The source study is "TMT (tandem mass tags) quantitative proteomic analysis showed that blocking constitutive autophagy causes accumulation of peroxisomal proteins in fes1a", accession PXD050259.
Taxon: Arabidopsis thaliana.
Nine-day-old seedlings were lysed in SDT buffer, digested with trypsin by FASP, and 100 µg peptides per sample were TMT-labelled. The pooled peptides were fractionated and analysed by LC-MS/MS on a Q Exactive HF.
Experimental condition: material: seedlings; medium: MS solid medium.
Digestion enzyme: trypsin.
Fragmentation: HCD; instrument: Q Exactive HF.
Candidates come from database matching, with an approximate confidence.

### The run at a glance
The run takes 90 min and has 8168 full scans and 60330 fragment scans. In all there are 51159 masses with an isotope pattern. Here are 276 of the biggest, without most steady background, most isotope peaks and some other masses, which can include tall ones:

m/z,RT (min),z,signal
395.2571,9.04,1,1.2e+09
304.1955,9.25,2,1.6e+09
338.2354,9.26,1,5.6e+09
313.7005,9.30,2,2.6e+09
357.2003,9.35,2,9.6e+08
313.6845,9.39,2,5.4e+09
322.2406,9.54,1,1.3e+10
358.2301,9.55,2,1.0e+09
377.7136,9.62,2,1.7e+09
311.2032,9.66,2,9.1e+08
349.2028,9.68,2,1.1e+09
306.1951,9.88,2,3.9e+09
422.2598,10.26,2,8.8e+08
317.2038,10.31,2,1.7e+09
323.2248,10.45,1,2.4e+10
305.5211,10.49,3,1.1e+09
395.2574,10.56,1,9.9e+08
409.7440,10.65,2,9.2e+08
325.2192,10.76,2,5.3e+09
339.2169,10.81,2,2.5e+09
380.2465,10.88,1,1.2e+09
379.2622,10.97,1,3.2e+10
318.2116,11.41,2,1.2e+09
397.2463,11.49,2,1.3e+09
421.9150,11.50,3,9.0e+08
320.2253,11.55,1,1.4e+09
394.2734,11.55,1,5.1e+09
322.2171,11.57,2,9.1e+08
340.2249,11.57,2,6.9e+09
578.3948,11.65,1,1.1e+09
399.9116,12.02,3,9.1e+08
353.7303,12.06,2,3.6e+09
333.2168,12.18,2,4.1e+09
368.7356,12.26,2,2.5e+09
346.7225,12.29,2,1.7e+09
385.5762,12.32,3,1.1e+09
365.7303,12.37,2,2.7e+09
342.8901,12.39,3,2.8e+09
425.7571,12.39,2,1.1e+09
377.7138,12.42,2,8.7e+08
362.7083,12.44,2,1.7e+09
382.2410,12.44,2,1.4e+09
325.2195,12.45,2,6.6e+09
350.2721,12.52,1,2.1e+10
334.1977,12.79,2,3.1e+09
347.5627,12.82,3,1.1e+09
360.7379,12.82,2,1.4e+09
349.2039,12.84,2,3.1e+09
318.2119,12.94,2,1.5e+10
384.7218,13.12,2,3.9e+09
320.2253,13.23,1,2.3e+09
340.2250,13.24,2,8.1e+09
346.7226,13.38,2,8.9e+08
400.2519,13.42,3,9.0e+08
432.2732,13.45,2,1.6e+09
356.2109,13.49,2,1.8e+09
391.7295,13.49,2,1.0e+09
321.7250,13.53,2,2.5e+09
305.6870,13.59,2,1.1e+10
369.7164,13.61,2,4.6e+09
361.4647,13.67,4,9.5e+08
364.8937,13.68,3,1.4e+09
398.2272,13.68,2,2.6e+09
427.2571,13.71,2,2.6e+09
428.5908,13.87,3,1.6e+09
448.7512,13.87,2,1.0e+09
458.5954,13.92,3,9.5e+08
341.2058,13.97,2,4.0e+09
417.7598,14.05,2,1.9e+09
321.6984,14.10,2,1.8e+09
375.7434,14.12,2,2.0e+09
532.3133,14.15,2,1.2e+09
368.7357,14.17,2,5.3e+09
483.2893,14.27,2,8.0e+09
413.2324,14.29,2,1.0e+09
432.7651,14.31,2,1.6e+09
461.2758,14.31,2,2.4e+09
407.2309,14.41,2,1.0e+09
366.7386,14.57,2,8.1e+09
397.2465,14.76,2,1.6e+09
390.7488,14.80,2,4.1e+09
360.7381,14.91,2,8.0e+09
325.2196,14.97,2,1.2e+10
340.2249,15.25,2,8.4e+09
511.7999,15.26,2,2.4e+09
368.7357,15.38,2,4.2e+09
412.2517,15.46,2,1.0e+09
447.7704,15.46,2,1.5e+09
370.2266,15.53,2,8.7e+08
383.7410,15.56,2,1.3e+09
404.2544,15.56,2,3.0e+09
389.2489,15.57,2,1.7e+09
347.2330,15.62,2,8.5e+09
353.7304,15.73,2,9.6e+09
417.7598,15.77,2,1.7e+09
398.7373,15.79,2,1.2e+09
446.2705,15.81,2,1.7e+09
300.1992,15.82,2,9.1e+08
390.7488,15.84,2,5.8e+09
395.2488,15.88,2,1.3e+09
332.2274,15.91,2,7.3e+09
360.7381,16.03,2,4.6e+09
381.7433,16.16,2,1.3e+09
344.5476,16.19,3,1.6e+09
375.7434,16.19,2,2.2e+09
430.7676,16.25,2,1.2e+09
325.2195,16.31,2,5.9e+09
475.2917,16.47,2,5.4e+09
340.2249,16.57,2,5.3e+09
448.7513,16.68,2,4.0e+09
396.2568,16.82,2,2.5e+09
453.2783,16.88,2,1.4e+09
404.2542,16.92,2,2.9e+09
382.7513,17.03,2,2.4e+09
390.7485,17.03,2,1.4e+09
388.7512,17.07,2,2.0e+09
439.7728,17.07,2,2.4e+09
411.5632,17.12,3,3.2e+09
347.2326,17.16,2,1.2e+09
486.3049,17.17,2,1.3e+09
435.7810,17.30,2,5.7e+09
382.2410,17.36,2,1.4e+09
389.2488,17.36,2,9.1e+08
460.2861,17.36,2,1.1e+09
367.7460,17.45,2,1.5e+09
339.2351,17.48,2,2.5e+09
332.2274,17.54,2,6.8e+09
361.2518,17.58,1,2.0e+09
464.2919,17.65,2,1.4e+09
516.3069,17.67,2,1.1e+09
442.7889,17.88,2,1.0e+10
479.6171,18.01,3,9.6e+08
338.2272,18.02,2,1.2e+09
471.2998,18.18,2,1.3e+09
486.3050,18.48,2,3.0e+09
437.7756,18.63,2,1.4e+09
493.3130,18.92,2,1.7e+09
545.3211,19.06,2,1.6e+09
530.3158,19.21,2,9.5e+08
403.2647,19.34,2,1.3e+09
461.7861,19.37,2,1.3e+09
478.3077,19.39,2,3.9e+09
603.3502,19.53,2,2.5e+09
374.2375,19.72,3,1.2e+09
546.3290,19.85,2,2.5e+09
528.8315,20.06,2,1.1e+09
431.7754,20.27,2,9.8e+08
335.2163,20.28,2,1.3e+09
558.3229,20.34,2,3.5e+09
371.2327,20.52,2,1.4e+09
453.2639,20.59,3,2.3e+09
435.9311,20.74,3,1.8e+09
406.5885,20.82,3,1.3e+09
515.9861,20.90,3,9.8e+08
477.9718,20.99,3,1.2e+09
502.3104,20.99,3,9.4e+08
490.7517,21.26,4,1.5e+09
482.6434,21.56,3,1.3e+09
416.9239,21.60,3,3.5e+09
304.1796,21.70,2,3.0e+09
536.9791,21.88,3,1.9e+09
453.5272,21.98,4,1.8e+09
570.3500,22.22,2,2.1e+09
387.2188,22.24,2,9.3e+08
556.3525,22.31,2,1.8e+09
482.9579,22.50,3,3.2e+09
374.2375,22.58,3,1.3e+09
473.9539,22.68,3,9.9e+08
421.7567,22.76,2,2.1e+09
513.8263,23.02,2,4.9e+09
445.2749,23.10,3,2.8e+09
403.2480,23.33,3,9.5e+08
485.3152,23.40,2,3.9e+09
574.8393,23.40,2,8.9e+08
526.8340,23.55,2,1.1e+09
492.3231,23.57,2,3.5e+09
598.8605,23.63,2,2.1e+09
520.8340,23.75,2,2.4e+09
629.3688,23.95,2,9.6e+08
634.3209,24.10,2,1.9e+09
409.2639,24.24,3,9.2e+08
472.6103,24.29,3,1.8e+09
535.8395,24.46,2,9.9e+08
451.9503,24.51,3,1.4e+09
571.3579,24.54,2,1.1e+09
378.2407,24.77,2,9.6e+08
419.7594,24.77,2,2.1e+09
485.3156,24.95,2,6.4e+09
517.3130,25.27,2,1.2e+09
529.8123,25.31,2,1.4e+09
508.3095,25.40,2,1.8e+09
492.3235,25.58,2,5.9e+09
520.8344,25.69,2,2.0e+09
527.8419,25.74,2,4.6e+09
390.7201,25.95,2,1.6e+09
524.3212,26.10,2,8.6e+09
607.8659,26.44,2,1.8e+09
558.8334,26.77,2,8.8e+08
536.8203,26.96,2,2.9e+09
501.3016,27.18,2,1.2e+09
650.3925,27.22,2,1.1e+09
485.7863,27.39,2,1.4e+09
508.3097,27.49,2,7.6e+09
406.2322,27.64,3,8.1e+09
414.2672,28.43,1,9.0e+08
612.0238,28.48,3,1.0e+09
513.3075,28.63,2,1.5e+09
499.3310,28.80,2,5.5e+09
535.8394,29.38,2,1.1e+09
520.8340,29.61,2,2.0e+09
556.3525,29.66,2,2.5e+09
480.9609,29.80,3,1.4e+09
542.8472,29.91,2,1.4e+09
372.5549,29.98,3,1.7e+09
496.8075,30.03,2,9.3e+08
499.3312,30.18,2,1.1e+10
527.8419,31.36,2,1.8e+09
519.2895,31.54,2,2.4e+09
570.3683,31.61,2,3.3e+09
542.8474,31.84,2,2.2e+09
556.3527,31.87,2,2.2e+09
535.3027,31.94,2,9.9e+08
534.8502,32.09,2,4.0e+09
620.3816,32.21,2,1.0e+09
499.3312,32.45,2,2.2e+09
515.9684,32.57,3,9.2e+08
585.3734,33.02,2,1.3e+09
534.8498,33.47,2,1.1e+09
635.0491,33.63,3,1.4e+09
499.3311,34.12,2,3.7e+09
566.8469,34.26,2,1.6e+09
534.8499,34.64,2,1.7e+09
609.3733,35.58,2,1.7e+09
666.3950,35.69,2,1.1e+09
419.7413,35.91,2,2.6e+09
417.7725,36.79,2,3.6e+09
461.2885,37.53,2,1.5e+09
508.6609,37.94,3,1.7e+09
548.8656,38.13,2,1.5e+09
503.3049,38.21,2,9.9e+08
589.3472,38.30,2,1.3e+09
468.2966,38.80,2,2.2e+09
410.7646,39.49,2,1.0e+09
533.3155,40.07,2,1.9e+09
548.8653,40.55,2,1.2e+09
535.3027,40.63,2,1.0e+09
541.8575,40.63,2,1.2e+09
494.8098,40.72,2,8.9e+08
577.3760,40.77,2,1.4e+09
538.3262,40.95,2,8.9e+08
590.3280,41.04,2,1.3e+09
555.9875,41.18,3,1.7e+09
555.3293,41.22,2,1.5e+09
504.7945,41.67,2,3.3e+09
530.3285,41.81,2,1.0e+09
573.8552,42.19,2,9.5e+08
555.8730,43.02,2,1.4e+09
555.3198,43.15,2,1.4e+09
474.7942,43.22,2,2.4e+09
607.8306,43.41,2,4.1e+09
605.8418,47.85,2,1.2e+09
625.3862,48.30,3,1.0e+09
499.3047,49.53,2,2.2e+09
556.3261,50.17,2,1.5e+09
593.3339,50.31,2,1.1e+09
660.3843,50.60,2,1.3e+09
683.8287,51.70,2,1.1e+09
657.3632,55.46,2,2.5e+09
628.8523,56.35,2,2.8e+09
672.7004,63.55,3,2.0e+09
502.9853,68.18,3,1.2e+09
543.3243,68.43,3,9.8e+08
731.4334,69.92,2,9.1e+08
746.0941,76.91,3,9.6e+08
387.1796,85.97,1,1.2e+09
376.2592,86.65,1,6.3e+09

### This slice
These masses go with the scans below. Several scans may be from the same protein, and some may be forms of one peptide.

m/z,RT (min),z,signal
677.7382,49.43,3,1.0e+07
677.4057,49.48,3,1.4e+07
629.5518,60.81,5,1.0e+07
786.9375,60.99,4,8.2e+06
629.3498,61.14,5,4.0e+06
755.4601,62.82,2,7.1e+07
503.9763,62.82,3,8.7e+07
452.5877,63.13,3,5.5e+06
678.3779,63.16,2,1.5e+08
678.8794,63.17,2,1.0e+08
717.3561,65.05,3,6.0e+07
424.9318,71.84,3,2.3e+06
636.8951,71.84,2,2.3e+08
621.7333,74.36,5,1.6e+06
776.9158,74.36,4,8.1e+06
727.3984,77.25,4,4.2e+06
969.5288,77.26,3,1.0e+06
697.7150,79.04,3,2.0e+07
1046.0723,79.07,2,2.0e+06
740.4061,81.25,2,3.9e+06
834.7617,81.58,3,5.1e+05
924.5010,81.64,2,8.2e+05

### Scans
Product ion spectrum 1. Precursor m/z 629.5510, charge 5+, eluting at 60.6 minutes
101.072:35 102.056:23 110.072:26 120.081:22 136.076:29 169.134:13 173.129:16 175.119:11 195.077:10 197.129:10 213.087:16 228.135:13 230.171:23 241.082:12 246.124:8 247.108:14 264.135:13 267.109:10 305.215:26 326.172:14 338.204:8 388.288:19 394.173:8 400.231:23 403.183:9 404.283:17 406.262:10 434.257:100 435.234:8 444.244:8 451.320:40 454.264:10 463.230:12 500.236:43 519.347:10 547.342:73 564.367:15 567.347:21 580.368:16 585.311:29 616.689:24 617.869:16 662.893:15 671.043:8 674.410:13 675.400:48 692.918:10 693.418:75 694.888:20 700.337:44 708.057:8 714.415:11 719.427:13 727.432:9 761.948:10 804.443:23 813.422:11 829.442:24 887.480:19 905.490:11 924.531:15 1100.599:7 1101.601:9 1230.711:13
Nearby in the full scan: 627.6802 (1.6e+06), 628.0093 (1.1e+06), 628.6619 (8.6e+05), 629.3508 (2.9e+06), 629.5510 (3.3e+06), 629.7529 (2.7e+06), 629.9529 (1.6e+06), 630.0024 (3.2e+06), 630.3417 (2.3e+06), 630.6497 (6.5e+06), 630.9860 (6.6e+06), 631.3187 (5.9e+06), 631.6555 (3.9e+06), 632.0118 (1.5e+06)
Peak annotations: 434.257 (b1), 693.418 (y6++), 547.342 (b2), 675.400 (b3), 451.320 (y1), 101.072 (imm Q), 136.076 (imm Y), 110.072 (imm H), 305.215 (intact tag), 616.689 (y10+++), 102.056 (imm E), 804.443 (b4), 120.081 (imm F), 887.480 (b5-H2O), 580.368 (y2), 924.531 (y10++), 326.172 (int(PVE)), 169.134 (int(PV-CO)), 228.135 (int(VQ)), 463.230 (int(PVEH)), 905.490 (b5), 197.129 (int(PV)), 519.347 (a2), 761.948 (y7++), 267.109 (int(EH)), 406.262 (a1), 727.432 (y3), 671.043 (y11+++)
Matches:
#1 [TMTpro]-ELQETVQYPVEHPEK[TMTpro]FEK[TMTpro] as its M+1 isotope - 98%

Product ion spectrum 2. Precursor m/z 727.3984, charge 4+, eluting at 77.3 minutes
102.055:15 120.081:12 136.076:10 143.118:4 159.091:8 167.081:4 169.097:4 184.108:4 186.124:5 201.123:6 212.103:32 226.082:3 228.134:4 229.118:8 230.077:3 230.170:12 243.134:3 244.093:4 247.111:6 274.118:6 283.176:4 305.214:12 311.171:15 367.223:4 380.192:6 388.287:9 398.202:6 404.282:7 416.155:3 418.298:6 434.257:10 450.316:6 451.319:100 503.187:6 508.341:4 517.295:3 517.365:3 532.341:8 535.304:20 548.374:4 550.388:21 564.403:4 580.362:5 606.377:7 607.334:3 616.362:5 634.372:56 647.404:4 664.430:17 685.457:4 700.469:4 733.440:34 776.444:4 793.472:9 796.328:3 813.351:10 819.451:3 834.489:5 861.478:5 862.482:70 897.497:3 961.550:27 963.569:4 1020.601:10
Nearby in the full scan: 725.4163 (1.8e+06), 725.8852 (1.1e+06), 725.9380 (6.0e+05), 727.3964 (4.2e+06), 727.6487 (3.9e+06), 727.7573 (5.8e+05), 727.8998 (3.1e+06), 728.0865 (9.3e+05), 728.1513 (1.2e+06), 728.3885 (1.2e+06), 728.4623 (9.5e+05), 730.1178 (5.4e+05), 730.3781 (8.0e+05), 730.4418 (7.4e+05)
Peak annotations: 451.319 (y1), 862.482 (b5), 634.372 (b3), 733.440 (b4), 212.103 (int(PN)), 961.550 (b6), 550.388 (y2), 535.304 (b2), 664.430 (y3), 102.055 (imm E), 311.171 (int(VPN)), 305.214 (intact tag), 1020.601 (y7), 434.257 (b1), 793.472 (y4), 159.091 (imm W), 229.118 (int(VE)), 606.377 (a3), 398.202 (int(PNVS)), 503.187 (int(SWND)), 201.123 (int(TV)), 274.118 (int(SW)), 616.362 (b3-H2O), 834.489 (a5), 228.134 (int(IGG)), 963.569 (y6), 776.444 (y4-NH3), 647.404 (y3-NH3), 244.093 (int(EN)), 184.108 (int(PN-CO)), 230.077 (int(ND)), 243.134 (int(LE)), 416.155 (int(WND)), 517.295 (b2-H2O), 226.082 (int(EN-H2O))
Matches:
#1 [TMTpro]-ETVVEVPNVSWNDIGGLENVK[TMTpro] - 99%

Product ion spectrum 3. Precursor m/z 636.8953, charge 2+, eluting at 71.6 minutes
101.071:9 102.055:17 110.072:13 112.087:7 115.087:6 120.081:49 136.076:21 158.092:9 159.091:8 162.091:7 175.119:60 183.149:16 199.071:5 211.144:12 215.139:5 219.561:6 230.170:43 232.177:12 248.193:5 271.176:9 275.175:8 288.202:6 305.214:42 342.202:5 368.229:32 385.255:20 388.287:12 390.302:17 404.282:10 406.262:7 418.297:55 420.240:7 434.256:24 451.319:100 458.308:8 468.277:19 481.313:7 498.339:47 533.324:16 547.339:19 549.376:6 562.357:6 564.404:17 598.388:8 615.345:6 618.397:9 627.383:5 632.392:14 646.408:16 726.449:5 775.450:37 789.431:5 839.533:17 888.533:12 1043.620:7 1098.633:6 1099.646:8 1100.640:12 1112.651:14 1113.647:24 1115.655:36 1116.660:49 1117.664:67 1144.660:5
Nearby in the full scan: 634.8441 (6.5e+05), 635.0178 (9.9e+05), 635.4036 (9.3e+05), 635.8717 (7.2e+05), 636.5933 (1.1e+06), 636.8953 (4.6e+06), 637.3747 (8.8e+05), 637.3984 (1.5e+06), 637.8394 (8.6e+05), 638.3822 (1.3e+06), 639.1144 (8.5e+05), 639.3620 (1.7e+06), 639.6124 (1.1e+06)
Peak annotations: 175.119 (y1), 498.339 (y4), 305.214 (intact tag), 775.450 (b4), 368.229 (y3-NH3), 434.256 (b1), 385.255 (y3), 547.339 (b2), 102.055 (imm E), 839.533 (y7), 646.408 (b3), 888.533 (b5), 158.092 (y1-NH3), 271.176 (y2-NH3), 406.262 (a1), 481.313 (y4-NH3), 112.087 (imm R-NH3), 288.202 (y2), 342.202 (int(LVE)), 726.449 (y6), 627.383 (y5)
Matches:
#1 [TMTpro]-ELVELPLR - 99%

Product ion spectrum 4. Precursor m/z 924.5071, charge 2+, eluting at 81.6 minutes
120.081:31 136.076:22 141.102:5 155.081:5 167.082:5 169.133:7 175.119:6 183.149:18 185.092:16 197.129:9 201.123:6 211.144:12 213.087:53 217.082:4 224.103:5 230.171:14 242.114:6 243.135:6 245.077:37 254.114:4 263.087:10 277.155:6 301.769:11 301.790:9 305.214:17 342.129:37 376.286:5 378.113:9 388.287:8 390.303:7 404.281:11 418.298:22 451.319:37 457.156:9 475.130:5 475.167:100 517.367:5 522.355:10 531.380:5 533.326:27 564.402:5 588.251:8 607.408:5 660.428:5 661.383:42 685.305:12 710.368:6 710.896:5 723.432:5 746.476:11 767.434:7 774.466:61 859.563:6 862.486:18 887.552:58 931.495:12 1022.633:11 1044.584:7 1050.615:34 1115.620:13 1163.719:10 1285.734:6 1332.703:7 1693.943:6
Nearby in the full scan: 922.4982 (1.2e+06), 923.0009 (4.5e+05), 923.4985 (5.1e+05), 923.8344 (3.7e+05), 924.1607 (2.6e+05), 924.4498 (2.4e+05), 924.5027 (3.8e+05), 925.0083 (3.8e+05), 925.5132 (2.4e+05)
Peak annotations: 475.167 (y4), 774.466 (b4), 887.552 (b5), 213.087 (int(PD)), 661.383 (b3), 245.077 (y2-H2O), 342.129 (int(PDE)), 1050.615 (b6), 533.326 (b2), 136.076 (imm Y), 418.298 (b1), 183.149 (int(IP-CO)), 305.214 (intact tag), 185.092 (int(PD-CO)), 685.305 (y6), 211.144 (int(IP)), 746.476 (a4), 263.087 (y2), 378.113 (y3), 457.156 (y4-H2O), 588.251 (y5), 390.303 (a1), 277.155 (int(IY)), 859.563 (a5)
Matches:
#1 [TMTpro]-LDQLIYIPLPDED - 99%

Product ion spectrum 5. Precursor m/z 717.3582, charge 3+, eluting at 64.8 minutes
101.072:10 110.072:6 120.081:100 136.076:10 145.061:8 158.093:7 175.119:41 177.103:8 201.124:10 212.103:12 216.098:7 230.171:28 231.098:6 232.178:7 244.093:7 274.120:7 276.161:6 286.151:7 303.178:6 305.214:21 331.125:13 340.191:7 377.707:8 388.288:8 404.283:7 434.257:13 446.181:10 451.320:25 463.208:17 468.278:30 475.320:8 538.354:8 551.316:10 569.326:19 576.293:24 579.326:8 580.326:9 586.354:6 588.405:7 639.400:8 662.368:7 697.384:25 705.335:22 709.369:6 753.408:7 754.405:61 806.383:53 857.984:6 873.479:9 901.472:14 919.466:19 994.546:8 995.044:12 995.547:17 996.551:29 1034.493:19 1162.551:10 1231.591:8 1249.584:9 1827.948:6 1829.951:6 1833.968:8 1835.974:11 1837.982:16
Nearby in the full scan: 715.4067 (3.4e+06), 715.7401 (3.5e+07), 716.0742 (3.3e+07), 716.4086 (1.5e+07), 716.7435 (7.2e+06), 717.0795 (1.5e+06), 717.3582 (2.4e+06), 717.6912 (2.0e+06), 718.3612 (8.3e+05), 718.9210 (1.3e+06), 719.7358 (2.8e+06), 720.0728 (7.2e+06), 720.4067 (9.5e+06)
Peak annotations: 120.081 (imm F), 754.405 (b4), 806.383 (y6), 175.119 (y1), 468.278 (b1), 697.384 (b3), 576.293 (y4), 705.335 (y5), 305.214 (intact tag), 919.466 (y7), 569.326 (b2), 1034.493 (y8), 463.208 (y3), 901.472 (b5), 331.125 (int(SGAD)), 136.076 (imm Y), 1162.551 (y10), 446.181 (y3-NH3), 101.072 (imm Q), 551.316 (b2-H2O), 1249.584 (y11), 873.479 (a5), 1231.591 (b9), 145.061 (int(SG)), 274.120 (int(IC[Carbamidomethyl])), 158.093 (y1-NH3), 216.098 (int(SGA)), 244.093 (int(GAD)), 286.151 (y2-NH3), 303.178 (y2), 231.098 (int(TE))
Matches:
#1 [TMTpro]-YTQGFSGADITEIC[Carbamidomethyl]QR - 99%

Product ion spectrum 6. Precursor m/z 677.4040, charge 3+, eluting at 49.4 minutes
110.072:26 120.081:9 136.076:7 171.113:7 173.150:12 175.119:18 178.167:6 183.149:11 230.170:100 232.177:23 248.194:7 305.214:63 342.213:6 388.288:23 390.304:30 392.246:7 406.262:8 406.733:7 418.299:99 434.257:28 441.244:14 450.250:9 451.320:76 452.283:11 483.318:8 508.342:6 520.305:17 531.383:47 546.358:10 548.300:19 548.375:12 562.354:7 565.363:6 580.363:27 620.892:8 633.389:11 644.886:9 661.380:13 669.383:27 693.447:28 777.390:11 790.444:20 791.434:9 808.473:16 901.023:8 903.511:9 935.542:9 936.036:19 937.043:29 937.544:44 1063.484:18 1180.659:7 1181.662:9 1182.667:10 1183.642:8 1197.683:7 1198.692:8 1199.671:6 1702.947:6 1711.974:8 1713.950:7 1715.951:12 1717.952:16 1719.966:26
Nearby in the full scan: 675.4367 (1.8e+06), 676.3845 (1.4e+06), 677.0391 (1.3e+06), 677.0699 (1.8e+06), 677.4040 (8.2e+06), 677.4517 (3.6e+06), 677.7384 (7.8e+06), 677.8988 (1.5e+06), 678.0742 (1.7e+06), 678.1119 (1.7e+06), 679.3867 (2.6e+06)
Peak annotations: 451.320 (y1), 305.214 (intact tag), 693.447 (y3), 434.257 (b1), 580.363 (y2), 669.383 (b6++), 790.444 (b8++), 548.300 (b2), 520.305 (a2), 808.473 (y4), 661.380 (b3), 633.389 (a3), 406.262 (a1), 620.892 (y5++), 562.354 (y2-H2O)
Matches:
#1 [TMTpro]-ENIEK[TMTpro]DIEK[TMTpro] - 99%

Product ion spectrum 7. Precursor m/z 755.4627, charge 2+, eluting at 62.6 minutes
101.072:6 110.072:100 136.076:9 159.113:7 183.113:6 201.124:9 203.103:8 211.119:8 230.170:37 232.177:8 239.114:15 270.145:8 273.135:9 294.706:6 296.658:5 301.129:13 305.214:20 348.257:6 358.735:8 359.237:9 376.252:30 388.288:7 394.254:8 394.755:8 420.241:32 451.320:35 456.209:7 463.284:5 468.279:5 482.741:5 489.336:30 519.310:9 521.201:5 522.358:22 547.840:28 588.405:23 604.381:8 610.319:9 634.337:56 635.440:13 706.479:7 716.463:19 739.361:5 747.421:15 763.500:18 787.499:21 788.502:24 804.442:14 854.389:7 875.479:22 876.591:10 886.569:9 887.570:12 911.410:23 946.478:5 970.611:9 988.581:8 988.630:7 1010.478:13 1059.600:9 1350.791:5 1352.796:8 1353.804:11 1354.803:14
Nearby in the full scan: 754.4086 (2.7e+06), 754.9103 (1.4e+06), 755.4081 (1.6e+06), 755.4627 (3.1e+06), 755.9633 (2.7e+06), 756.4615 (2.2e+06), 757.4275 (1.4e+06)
Peak annotations: 634.337 (b3), 451.320 (y1), 420.241 (b1), 522.358 (y2), 875.479 (b6), 305.214 (intact tag), 763.500 (y5), 747.421 (b4), 804.442 (b5), 635.440 (y3), 876.591 (y6), 519.310 (b2), 1059.600 (b8), 706.479 (y4)
Matches:
#1 [TMTpro]-DVDIGALAK[TMTpro] - 99%

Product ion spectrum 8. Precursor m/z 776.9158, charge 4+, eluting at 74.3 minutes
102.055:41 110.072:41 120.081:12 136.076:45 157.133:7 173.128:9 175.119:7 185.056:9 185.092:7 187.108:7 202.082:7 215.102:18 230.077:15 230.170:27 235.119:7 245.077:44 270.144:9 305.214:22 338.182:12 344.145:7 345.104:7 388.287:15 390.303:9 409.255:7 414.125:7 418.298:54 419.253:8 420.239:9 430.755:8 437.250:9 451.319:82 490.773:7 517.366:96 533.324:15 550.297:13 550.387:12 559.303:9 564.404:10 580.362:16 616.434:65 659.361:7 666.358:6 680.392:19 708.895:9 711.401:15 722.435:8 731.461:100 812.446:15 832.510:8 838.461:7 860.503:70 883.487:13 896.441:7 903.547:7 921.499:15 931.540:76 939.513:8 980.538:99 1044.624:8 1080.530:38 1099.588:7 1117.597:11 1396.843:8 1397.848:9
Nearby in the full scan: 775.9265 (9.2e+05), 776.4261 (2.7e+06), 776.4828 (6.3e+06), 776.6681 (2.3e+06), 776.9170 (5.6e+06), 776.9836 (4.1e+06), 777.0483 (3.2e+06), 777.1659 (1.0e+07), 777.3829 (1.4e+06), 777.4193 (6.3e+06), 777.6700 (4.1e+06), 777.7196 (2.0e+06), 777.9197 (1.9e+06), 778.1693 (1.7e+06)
Peak annotations: 731.461 (b4), 980.538 (y6), 517.366 (b2), 451.319 (y1), 931.540 (b6), 860.503 (b5), 616.434 (b3), 418.298 (b1), 245.077 (int(DE)), 110.072 (imm H), 102.055 (imm E), 305.214 (intact tag), 215.102 (int(VD)), 580.362 (y2), 812.446 (y4), 230.077 (int(ND)), 711.401 (y3), 883.487 (y5), 550.297 (y7-H2O++), 338.182 (int(SLH)), 1117.597 (y7), 708.895 (y10++), 270.144 (int(PAT)), 559.303 (y7++), 390.303 (a1), 437.250 (int(VSLH)), 832.510 (a5), 1044.624 (b7), 344.145 (int(VDE)), 187.108 (int(SV)), 903.547 (a6), 235.119 (int(HP)), 659.361 (y9++), 1099.588 (y7-H2O), 345.104 (int(NDD)), 202.082 (int(NS)), 490.773 (y6++)
Matches:
#1 [TMTpro]-LVVDEAINDDNSVVSLHPATMEK[TMTpro] - 99%

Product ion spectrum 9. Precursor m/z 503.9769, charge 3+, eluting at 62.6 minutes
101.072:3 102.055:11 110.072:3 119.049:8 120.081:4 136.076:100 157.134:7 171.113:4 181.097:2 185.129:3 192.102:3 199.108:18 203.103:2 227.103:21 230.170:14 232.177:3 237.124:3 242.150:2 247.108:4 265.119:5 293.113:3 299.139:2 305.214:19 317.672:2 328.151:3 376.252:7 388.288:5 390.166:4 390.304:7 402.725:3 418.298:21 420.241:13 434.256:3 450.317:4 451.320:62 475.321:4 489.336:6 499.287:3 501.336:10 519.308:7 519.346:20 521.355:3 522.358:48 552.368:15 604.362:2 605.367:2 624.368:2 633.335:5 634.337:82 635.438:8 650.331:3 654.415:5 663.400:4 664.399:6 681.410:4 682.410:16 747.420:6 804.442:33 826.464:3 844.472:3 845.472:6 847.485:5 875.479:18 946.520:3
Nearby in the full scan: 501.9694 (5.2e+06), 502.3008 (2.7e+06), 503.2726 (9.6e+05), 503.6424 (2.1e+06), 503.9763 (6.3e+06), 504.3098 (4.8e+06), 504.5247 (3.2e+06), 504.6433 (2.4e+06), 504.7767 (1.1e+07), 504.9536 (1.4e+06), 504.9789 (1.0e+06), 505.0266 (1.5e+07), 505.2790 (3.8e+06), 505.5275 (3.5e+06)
Same neutral mass as scan 7, in a different charge state and at about the same time. Shared peaks include scan 7's b2, b3, b4, b5, b6, y1, y2 and y3.
Peak annotations: 634.337 (b3), 451.320 (y1), 522.358 (y2), 804.442 (b5), 305.214 (intact tag), 875.479 (b6), 420.241 (b1), 635.438 (y3), 519.308 (b2), 747.420 (b4), 847.485 (a6), 242.150 (int(IGA))
Matches:
#1 [TMTpro]-DVDIGALAK[TMTpro] - 99%
Probable co-eluting peptide: [TMTpro]-LTYYTPEYETK[TMTpro], charge 4, m/z 504.78; its peaks: 519.346 (b2), 552.368 (y2), 681.410 (y3), 682.410 (b3), 844.472 (y4), 845.472 (b4), 946.520 (b5)

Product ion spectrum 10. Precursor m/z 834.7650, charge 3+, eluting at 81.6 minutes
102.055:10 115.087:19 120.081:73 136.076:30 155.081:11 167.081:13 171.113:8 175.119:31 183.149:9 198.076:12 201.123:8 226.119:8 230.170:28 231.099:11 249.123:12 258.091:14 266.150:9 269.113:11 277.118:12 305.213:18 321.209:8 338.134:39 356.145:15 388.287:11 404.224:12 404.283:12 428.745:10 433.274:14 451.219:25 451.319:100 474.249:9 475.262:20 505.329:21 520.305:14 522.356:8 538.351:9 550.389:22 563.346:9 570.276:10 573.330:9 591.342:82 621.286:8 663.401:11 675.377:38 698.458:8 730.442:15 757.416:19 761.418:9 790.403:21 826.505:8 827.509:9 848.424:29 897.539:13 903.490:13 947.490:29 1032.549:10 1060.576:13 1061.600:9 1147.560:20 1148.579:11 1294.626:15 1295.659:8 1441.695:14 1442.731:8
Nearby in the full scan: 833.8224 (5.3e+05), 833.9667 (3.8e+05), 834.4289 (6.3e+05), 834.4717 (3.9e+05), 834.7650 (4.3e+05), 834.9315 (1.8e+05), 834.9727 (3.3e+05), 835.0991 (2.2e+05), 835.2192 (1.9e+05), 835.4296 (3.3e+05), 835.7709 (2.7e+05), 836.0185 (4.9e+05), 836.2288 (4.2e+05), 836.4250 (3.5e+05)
Peak annotations: 591.342 (b3), 120.081 (imm F), 675.377 (y6), 175.119 (y1), 947.490 (b6), 848.424 (b5), 790.403 (y7), 475.262 (y4), 1147.560 (y10), 305.213 (intact tag), 1294.626 (y11), 520.305 (b2), 1441.695 (y12), 433.274 (b1), 258.091 (int(PC[Carbamidomethyl])), 1060.576 (b7), 903.490 (y8), 404.224 (y3), 102.055 (imm E), 573.330 (b3-H2O), 563.346 (a3), 201.123 (int(SI))
Matches:
#1 [TMTpro]-QSAPC[Carbamidomethyl]VLFFDELDSIATQR as its M+1 isotope - 99%

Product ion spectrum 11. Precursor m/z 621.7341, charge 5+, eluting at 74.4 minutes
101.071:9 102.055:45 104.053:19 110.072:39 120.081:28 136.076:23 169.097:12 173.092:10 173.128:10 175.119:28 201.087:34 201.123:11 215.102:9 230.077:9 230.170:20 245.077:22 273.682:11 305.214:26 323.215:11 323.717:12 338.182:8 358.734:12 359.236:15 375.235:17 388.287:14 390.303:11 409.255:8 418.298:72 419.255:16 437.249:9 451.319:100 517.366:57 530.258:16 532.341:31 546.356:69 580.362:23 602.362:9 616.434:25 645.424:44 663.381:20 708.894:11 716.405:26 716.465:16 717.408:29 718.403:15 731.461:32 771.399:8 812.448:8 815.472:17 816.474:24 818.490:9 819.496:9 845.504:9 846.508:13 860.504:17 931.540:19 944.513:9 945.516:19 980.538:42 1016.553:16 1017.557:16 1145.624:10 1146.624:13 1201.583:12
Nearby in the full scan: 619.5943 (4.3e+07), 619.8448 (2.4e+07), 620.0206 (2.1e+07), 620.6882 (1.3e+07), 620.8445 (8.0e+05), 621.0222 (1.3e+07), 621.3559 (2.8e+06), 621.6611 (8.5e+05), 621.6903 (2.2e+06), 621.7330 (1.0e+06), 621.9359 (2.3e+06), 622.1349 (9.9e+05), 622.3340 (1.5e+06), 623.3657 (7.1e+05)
The same neutral mass as scan 8, in a different charge state and at about the same time. Recurring here: scan 8's b4, b5, b6, y1, y2, y4, y6 and y10++.
Peak annotations: 451.319 (y1), 418.298 (b1), 517.366 (b2), 102.055 (imm E), 980.538 (y6), 110.072 (imm H), 731.461 (b4), 305.214 (intact tag), 616.434 (b3), 580.362 (y2), 931.540 (b6), 104.053 (imm M), 860.504 (b5), 390.303 (a1), 708.894 (y10++), 437.249 (int(VSLH)), 338.182 (int(SLH)), 812.448 (y4)
Matches:
#1 [TMTpro]-LVVDEAINDDNSVVSLHPATMEK[TMTpro] - 99%

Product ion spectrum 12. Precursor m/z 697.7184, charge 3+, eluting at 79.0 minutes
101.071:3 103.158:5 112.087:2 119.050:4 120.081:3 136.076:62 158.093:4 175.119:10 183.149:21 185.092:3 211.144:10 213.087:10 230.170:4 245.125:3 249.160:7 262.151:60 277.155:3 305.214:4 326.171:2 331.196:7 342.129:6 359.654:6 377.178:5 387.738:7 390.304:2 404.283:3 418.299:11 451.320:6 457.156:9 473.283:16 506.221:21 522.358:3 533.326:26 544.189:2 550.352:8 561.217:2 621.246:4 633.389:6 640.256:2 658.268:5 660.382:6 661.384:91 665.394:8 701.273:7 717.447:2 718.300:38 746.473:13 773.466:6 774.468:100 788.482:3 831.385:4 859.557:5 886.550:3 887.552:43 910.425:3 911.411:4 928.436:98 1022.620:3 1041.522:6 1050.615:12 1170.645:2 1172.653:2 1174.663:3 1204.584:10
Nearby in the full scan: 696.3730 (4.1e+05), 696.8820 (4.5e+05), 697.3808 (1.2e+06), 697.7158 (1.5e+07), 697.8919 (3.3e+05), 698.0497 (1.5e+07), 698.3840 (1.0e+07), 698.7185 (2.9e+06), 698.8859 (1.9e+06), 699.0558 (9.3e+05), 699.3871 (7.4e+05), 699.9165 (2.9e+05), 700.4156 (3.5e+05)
Relative to scan 4, this peptide measures about 243.13 Da heavier. Shared peaks include that scan's b1, b2, b3, b4, b5 and b6. Moved by the same mass: that scan's y2 to 506.221 (y4 here), y3 to 621.246 (y5 here), y4 to 718.300 (y6 here), y5 to 831.385 (y7 here), y6 to 928.436 (y8 here).
Peak annotations: 774.468 (b4), 928.436 (y8), 661.384 (b3), 136.076 (imm Y), 262.151 (y2), 887.552 (b5), 718.300 (y6), 533.326 (b2), 183.149 (int(IP-CO)), 506.221 (y4), 746.473 (a4), 1050.615 (b6), 418.299 (b1), 175.119 (y1), 1204.584 (y10), 213.087 (int(PD)), 211.144 (int(IP)), 457.156 (int(PDED)), 701.273 (y6-NH3), 249.160 (int(IY-CO)), 1041.522 (y9), 633.389 (a3), 359.654 (y6++), 342.129 (int(PDE)), 377.178 (y3), 859.557 (a5), 305.214 (intact tag), 831.385 (y7), 911.411 (y8-NH3), 621.246 (y5), 158.093 (y1-NH3), 101.071 (imm Q), 245.125 (y2-NH3), 910.425 (y8-H2O), 185.092 (int(PD-CO)), 1022.620 (a6), 277.155 (int(IY)), 112.087 (imm R-NH3), 390.304 (a1), 326.171 (int(LPD)), 544.189 (int(PDEDS))
Matches:
#1 [TMTpro]-LDQLIYIPLPDEDSR - 99%

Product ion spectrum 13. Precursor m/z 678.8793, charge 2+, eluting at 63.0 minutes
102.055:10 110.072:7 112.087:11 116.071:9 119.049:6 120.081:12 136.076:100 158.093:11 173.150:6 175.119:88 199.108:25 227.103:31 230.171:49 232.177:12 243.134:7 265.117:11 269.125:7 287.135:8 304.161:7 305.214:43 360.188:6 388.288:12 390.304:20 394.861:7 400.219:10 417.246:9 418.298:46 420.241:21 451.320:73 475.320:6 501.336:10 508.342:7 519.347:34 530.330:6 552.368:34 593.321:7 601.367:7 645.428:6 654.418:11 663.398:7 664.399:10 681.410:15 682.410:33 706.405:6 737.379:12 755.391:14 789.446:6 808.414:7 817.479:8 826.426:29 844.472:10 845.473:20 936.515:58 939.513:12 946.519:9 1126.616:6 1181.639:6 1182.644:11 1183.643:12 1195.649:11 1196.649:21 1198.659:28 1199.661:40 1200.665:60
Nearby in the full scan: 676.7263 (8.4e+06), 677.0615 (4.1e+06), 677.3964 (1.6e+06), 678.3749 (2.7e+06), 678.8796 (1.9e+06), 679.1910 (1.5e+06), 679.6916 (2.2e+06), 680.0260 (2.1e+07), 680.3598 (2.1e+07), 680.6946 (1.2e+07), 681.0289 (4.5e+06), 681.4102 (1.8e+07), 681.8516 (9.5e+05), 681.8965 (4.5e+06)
Peak annotations: 175.119 (y1), 936.515 (y8), 305.214 (intact tag), 826.426 (b5), 420.241 (b1), 755.391 (b4), 120.081 (imm F), 939.513 (b6), 737.379 (b4-H2O), 1183.643 (b8 iso2), 112.087 (imm R-NH3), 158.093 (y1-NH3), 1182.644 (b8 iso1), 102.055 (imm E), 400.219 (y3-NH3), 417.246 (y3), 287.135 (y2-NH3), 601.367 (y5), 304.161 (y2), 808.414 (b5-H2O), 1181.639 (b8), 789.446 (y7), 530.330 (y4)
Matches:
#1 [TMTpro]-DFSTAILER as its M+1 isotope - 99%

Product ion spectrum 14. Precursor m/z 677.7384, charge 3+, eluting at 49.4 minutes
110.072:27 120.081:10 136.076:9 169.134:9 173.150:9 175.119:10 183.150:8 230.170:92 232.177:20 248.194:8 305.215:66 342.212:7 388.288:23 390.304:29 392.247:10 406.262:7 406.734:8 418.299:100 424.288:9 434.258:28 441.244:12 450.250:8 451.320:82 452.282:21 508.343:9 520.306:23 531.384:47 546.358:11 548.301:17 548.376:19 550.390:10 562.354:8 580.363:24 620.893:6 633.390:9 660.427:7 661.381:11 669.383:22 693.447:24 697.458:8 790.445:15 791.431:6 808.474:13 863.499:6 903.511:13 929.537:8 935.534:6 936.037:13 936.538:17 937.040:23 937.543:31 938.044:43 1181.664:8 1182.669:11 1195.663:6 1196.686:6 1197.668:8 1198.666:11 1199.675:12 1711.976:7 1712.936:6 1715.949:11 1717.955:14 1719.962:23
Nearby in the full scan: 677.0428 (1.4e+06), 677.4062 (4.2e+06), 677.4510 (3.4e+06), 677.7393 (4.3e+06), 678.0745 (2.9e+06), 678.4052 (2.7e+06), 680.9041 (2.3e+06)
Peak annotations: 451.320 (y1), 305.215 (intact tag), 434.258 (b1), 580.363 (y2), 693.447 (y3), 520.306 (a2), 669.383 (b6++), 548.301 (b2), 790.445 (b8++), 808.474 (y4), 661.381 (b3), 633.390 (a3), 562.354 (y2-H2O), 406.262 (a1), 620.893 (y5++)
Matches:
#1 [TMTpro]-ENIEK[TMTpro]DIEK[TMTpro] as its M+1 isotope - 99%

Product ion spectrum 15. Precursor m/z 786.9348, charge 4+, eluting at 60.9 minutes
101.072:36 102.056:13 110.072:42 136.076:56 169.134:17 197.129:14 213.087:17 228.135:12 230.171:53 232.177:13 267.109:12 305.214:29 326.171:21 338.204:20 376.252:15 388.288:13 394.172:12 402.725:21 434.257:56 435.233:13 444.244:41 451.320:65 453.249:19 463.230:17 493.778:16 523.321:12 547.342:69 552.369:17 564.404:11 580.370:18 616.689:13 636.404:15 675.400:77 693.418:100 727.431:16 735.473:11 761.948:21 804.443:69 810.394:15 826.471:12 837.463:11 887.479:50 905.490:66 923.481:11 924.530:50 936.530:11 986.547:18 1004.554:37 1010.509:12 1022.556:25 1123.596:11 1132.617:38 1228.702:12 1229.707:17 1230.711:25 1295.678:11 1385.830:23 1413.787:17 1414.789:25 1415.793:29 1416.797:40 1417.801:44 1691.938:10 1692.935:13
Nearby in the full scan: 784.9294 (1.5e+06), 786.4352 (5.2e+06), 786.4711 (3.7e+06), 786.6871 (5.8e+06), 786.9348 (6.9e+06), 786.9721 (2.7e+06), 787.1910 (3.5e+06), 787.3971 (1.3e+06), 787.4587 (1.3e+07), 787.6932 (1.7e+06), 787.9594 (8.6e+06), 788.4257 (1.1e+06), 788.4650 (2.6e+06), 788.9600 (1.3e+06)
Peak annotations: 693.418 (y6++), 675.400 (b3), 804.443 (b4), 547.342 (b2), 905.490 (b5), 451.320 (y1), 434.257 (b1), 136.076 (imm Y), 887.479 (b5-H2O), 924.530 (y10++), 110.072 (imm H), 1132.617 (b7), 1004.554 (b6), 101.072 (imm Q), 305.214 (intact tag), 1385.830 (y6), 761.948 (y7++), 326.171 (int(PVE)), 986.547 (b6-H2O), 169.134 (int(PV-CO)), 463.230 (int(PVEH)), 727.431 (y3), 197.129 (int(PV)), 102.056 (imm E), 616.689 (y10+++), 228.135 (int(VQ)), 267.109 (int(EH)), 826.471 (y8++), 1295.678 (b8)
Matches:
#1 [TMTpro]-ELQETVQYPVEHPEK[TMTpro]FEK[TMTpro] as its M+2 isotope - 99%

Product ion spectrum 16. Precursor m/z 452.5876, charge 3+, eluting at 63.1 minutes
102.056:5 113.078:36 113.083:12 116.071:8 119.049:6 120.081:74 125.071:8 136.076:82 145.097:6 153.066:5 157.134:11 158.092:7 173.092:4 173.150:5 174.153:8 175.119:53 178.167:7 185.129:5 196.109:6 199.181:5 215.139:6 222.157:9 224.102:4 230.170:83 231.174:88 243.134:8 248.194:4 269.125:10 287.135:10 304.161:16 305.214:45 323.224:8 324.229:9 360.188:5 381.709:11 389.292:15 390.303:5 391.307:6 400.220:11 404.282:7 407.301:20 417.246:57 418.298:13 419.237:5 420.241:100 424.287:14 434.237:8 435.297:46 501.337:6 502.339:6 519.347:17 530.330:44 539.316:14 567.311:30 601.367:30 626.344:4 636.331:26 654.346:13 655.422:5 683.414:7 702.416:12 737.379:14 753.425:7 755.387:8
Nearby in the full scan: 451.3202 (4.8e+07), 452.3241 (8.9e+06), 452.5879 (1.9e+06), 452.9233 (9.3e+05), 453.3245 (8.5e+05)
Peak annotations: 420.241 (b1), 120.081 (imm F), 417.246 (y3), 175.119 (y1), 305.214 (intact tag), 530.330 (y4), 567.311 (b2), 601.367 (y5), 636.331 (b3-H2O), 304.161 (y2), 539.316 (a2), 737.379 (b4-H2O), 654.346 (b3), 702.416 (y6), 400.220 (y3-NH3), 157.134 (int(AI-CO)), 287.135 (y2-NH3), 243.134 (int(LE)), 755.387 (b4), 158.092 (y1-NH3), 145.097 (int(TA-CO)), 215.139 (int(LE-CO)), 102.056 (imm E), 185.129 (int(AI)), 173.092 (int(TA)), 626.344 (a3)
Matches:
#1 [TMTpro]-DFSTAILER - 99%

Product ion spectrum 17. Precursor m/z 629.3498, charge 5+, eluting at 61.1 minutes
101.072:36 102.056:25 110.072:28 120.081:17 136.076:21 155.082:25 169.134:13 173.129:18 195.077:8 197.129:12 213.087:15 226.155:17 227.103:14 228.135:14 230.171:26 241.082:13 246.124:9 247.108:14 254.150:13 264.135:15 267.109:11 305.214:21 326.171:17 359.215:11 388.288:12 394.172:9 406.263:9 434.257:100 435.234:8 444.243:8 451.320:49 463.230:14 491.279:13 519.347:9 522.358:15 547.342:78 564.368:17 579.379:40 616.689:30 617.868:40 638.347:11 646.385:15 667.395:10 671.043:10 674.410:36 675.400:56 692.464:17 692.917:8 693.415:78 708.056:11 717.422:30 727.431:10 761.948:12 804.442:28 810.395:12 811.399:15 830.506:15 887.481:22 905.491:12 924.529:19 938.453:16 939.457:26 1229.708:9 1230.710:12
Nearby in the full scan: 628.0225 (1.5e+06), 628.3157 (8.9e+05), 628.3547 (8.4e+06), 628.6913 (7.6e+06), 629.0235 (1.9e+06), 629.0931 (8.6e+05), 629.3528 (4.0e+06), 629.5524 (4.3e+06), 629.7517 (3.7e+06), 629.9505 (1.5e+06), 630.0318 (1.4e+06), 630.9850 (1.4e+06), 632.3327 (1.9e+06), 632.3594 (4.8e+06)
Peak annotations: 434.257 (b1), 693.415 (y6++), 547.342 (b2), 675.400 (b3), 451.320 (y1), 101.072 (imm Q), 616.689 (y10+++), 110.072 (imm H), 804.442 (b4), 102.056 (imm E), 887.481 (b5-H2O), 305.214 (intact tag), 136.076 (imm Y), 924.529 (y10++), 120.081 (imm F), 326.171 (int(PVE)), 463.230 (int(PVEH)), 227.103 (int(PE)), 228.135 (int(VQ)), 169.134 (int(PV-CO)), 905.491 (b5), 761.948 (y7++), 197.129 (int(PV)), 267.109 (int(EH)), 727.431 (y3), 671.043 (y11+++), 406.263 (a1), 519.347 (a2)
Matches:
#1 [TMTpro]-ELQETVQYPVEHPEK[TMTpro]FEK[TMTpro] - 99%
Probable co-eluting peptide: [TMTpro]-DAFGDQPGVLGAK[TMTpro], charge 3, m/z 628.36; its peaks: 491.279 (b2), 522.358 (y2), 579.379 (y3), 638.347 (b3), 692.464 (y4), 810.395 (b5), 938.453 (b6)

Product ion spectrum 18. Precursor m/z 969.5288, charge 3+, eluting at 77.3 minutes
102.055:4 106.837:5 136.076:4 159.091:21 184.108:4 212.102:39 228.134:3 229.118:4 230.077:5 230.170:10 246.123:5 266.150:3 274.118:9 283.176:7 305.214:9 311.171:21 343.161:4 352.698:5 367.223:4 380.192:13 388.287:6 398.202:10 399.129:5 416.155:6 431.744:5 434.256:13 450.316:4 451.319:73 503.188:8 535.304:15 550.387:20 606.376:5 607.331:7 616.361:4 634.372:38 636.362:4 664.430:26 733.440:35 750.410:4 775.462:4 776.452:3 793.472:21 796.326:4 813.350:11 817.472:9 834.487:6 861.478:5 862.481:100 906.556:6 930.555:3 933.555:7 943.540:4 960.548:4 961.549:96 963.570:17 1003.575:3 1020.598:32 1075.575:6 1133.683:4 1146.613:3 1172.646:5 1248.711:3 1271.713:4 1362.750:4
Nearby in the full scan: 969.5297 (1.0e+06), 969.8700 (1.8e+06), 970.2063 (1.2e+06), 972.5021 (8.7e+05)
Same neutral mass as scan 2, at another charge and at about the same time. Recurring here: scan 2's b5, b6, y1, y2, y3, y4, y6 and y7.
Peak annotations: 862.481 (b5), 961.549 (b6), 451.319 (y1), 212.102 (int(PN)), 634.372 (b3), 733.440 (b4), 1020.598 (y7), 664.430 (y3), 159.091 (imm W), 793.472 (y4), 311.171 (int(VPN)), 550.387 (y2), 963.570 (y6), 535.304 (b2), 434.256 (b1), 398.202 (int(PNVS)), 274.118 (int(SW)), 305.214 (intact tag), 503.188 (int(SWND)), 933.555 (a6), 416.155 (int(WND)), 906.556 (y5), 834.487 (a5), 606.376 (a3), 1172.646 (b8), 230.077 (int(ND)), 246.123 (int(SW-CO)), 1133.683 (y8), 102.055 (imm E), 1271.713 (b9), 229.118 (int(VE)), 775.462 (y4-H2O), 184.108 (int(PN-CO)), 943.540 (b6-H2O), 616.361 (b3-H2O), 343.161 (int(NDI)), 1362.750 (y10), 1003.575 (y7-NH3), 776.452 (y4-NH3), 1248.711 (y9), 228.134 (int(IGG))
Matches:
#1 [TMTpro]-ETVVEVPNVSWNDIGGLENVK[TMTpro] - 99%

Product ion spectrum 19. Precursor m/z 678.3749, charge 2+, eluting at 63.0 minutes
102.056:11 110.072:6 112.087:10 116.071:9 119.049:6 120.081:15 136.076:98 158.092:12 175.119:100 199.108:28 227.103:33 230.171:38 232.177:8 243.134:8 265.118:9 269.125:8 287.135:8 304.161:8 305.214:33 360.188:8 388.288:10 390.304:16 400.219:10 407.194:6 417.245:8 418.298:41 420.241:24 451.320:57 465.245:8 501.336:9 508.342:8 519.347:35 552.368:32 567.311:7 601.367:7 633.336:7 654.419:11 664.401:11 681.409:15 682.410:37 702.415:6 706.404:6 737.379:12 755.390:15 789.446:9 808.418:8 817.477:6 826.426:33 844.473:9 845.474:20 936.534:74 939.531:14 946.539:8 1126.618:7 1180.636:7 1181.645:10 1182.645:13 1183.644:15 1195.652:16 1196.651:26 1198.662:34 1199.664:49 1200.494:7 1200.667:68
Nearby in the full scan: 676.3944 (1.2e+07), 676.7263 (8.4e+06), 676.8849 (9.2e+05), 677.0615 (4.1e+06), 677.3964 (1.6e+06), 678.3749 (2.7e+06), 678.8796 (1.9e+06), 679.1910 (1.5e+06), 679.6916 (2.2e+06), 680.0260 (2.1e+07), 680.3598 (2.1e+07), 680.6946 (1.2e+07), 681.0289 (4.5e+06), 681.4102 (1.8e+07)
Same neutral mass as scan 16, in a different charge state and at about the same time. The peaks in common include that scan's b1, b2, b4, y1, y2, y3, y5 and y6.
Peak annotations: 175.119 (y1), 305.214 (intact tag), 826.426 (b5), 420.241 (b1), 120.081 (imm F), 1183.644 (b8 iso2), 755.390 (b4), 1182.645 (b8 iso1), 158.092 (y1-NH3), 737.379 (b4-H2O), 102.056 (imm E), 1181.645 (b8), 112.087 (imm R-NH3), 400.219 (y3-NH3), 789.446 (y7), 417.245 (y3), 808.418 (b5-H2O), 287.135 (y2-NH3), 304.161 (y2), 601.367 (y5), 567.311 (b2), 407.194 (int(FSTA)), 702.415 (y6)
Matches:
#1 [TMTpro]-DFSTAILER - 90%

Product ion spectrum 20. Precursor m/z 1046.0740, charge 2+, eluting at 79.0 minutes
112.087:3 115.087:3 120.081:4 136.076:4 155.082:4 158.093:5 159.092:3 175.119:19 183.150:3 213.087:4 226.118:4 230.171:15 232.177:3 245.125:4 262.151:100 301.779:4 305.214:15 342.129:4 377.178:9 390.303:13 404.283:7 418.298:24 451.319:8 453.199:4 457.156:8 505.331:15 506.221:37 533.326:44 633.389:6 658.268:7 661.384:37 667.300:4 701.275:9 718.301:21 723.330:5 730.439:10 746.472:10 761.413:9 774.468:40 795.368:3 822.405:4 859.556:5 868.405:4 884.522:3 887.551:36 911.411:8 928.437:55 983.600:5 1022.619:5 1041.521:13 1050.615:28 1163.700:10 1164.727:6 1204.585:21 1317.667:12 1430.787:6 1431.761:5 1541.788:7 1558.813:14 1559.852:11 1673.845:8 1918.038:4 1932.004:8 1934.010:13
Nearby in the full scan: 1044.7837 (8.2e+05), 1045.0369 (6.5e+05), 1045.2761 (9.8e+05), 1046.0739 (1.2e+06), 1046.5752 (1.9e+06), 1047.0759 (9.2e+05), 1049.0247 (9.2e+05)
The same neutral mass as scan 12, at another charge and at about the same time. Shared peaks include scan 12's y1, y2, y3, y4, y6, y8, y9 and y10.
Peak annotations: 262.151 (y2), 928.437 (y8), 533.326 (b2), 774.468 (b4), 506.221 (y4), 661.384 (b3), 887.551 (b5), 1050.615 (b6), 418.298 (b1), 1204.585 (y10), 718.301 (y6), 175.119 (y1), 505.331 (a2), 305.214 (intact tag), 1558.813 (y13), 390.303 (a1), 1041.521 (y9), 1317.667 (y11), 746.472 (a4), 1163.700 (b7), 701.275 (y6-NH3), 377.178 (y3), 911.411 (y8-NH3), 457.156 (int(PDED)), 1673.845 (y14), 1541.788 (y13-NH3), 633.389 (a3), 859.556 (a5), 158.093 (y1-NH3), 1022.619 (a6), 136.076 (imm Y), 245.125 (y2-NH3), 342.129 (int(PDE)), 213.087 (int(PD)), 112.087 (imm R-NH3)
Matches:
#1 [TMTpro]-LDQLIYIPLPDEDSR - 99%

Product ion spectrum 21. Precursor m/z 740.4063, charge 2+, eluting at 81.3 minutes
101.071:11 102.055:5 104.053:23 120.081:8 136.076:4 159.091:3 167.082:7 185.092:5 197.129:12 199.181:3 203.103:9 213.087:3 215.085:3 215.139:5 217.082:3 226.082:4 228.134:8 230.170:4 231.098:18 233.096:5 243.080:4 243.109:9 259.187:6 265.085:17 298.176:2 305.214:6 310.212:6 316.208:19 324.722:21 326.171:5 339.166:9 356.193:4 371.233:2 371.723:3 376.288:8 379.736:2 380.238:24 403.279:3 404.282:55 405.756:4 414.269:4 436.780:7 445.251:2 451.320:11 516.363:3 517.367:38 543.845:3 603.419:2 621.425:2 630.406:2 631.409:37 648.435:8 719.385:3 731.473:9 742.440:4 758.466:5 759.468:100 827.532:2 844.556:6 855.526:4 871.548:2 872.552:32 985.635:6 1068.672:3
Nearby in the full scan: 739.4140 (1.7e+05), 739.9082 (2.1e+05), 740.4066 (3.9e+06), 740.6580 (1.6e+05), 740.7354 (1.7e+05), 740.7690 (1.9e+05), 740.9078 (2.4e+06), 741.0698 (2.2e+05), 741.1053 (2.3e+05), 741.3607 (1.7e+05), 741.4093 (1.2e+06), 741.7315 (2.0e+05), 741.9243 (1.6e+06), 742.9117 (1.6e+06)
Peak annotations: 759.468 (b4), 404.282 (b1), 517.367 (b2), 631.409 (b3), 872.552 (b5), 104.053 (imm M), 231.098 (int(TE)), 265.085 (y2), 197.129 (int(LT-H2O)), 101.071 (imm Q), 731.473 (a4), 203.103 (int(TE-CO)), 243.109 (int(NQ)), 376.288 (a1), 228.134 (int(LN)), 305.214 (intact tag), 844.556 (a5), 985.635 (b6), 102.055 (imm E), 215.139 (int(LT)), 742.440 (b4-NH3), 356.193 (int(LNQ)), 855.526 (b5-NH3), 213.087 (int(TE-H2O)), 1068.672 (b7-H2O), 603.419 (a3)
Matches:
#1 [TMTpro]-VLNQLLTEMD - 99%

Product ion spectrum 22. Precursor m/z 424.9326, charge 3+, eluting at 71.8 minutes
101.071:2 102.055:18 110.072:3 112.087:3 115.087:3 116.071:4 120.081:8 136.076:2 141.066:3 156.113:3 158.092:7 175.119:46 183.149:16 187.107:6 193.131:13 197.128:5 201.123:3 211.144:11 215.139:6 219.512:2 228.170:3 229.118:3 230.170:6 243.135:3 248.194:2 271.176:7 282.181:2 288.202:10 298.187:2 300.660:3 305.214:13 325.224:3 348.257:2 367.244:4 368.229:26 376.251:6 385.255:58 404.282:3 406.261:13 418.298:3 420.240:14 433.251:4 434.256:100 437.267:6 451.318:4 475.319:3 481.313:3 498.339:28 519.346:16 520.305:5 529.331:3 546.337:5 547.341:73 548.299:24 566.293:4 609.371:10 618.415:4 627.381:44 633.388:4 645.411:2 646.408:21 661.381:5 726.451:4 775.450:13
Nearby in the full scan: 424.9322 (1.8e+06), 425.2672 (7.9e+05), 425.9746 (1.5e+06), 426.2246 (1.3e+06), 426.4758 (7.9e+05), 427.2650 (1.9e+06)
The same neutral mass as scan 3, in a different charge state and at about the same time. Shared peaks include that scan's b3, b4, y1, y2, y3, y4, y5 and y6.
Peak annotations: 434.256 (b1), 547.341 (b2), 385.255 (y3), 175.119 (y1), 627.381 (y5), 498.339 (y4), 368.229 (y3-NH3), 646.408 (b3), 102.055 (imm E), 183.149 (int(LP-CO)), 519.346 (a2), 406.261 (a1), 775.450 (b4), 305.214 (intact tag), 193.131 (y3++), 211.144 (int(LP)), 288.202 (y2), 609.371 (y5-H2O), 271.176 (y2-NH3), 158.092 (y1-NH3), 215.139 (int(EL-CO)), 726.451 (y6), 618.415 (a3), 367.244 (y3-H2O), 229.118 (int(VE)), 201.123 (int(VE-CO)), 112.087 (imm R-NH3), 481.313 (y4-NH3), 529.331 (b2-H2O), 243.135 (int(EL))
Matches:
#1 [TMTpro]-ELVELPLR - 99%

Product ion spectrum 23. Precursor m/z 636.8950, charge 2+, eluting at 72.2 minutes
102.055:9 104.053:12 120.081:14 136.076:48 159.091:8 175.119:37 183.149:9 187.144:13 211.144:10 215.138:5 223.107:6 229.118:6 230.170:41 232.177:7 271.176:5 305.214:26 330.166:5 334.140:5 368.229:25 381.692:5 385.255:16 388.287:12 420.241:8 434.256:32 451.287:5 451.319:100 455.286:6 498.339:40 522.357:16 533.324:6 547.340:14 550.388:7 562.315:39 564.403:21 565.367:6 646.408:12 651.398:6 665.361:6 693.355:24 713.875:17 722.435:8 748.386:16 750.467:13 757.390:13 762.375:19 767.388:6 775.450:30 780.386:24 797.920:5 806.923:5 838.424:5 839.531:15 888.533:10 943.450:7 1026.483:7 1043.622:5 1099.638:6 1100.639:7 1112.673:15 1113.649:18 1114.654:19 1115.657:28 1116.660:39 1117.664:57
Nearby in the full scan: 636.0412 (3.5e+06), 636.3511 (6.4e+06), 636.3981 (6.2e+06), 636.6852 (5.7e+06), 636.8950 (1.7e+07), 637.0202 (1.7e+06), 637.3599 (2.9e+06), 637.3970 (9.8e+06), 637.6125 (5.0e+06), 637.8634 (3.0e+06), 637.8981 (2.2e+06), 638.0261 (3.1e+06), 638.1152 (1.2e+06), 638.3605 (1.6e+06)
The same neutral mass as scan 22, in a different charge state and at about the same time. The peaks in common include that scan's b1, b2, b3, b4, y1, y3 and y4.
Peak annotations: 498.339 (y4), 175.119 (y1), 434.256 (b1), 775.450 (b4), 305.214 (intact tag), 368.229 (y3-NH3), 385.255 (y3), 839.531 (y7), 547.340 (b2), 646.408 (b3), 888.533 (b5), 102.055 (imm E), 455.286 (int(LVEL)), 271.176 (y2-NH3)
Matches:
#1 [TMTpro]-ELVELPLR - 98%

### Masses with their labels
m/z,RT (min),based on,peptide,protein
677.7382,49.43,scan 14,[TMTpro]-ENIEK[TMTpro]DIEK[TMTpro] as its M+1 isotope,CDC48A (or a close relative)
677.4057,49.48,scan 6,[TMTpro]-ENIEK[TMTpro]DIEK[TMTpro],CDC48A (or a close relative)
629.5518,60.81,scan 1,[TMTpro]-ELQETVQYPVEHPEK[TMTpro]FEK[TMTpro] as its M+1 isotope,CDC48A (or a close relative)
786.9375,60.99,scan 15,[TMTpro]-ELQETVQYPVEHPEK[TMTpro]FEK[TMTpro] as its M+2 isotope,CDC48A (or a close relative)
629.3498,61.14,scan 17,[TMTpro]-ELQETVQYPVEHPEK[TMTpro]FEK[TMTpro],CDC48A (or a close relative)
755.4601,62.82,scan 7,[TMTpro]-DVDIGALAK[TMTpro],CDC48A
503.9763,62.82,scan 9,[TMTpro]-DVDIGALAK[TMTpro],CDC48A
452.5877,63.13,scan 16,[TMTpro]-DFSTAILER,CDC48A (or a close relative)
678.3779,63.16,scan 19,[TMTpro]-DFSTAILER,CDC48A (or a close relative)
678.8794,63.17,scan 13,[TMTpro]-DFSTAILER as its M+1 isotope,CDC48A (or a close relative)
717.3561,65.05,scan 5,[TMTpro]-YTQGFSGADITEIC[Carbamidomethyl]QR,CDC48A (or a close relative)
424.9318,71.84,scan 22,[TMTpro]-ELVELPLR,CDC48A (or a close relative)
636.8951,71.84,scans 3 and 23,[TMTpro]-ELVELPLR,CDC48A (or a close relative)
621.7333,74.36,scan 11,[TMTpro]-LVVDEAINDDNSVVSLHPATMEK[TMTpro],CDC48A
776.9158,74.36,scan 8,[TMTpro]-LVVDEAINDDNSVVSLHPATMEK[TMTpro],CDC48A
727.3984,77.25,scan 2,[TMTpro]-ETVVEVPNVSWNDIGGLENVK[TMTpro],CDC48A
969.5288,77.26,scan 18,[TMTpro]-ETVVEVPNVSWNDIGGLENVK[TMTpro],CDC48A
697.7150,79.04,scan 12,[TMTpro]-LDQLIYIPLPDEDSR,CDC48A (or a close relative)
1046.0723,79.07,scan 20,[TMTpro]-LDQLIYIPLPDEDSR,CDC48A (or a close relative)
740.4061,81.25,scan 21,[TMTpro]-VLNQLLTEMD,CDC48A (or a close relative)
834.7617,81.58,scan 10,[TMTpro]-QSAPC[Carbamidomethyl]VLFFDELDSIATQR as its M+1 isotope,CDC48A (or a close relative)
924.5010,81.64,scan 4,[TMTpro]-LDQLIYIPLPDED,CDC48A (or a close relative)

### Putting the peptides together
- Scans 1, 2, 3, 4, 5, 6, 7, 8, 9, 10, 11, 12, 13, 14, 15, 16, 17, 18, 19, 20, 21, 22 and 23: 12 peptides of Cell division control protein 48 homolog A (CDC48A, P54609). These scans cover residues 15-23, 30-52, 221-228, 469-489, 491-508, 571-589, 604-613, 643-657, 673-697 and 705-713 of its 809 residues. 9 of the peptides could also come from a close relative.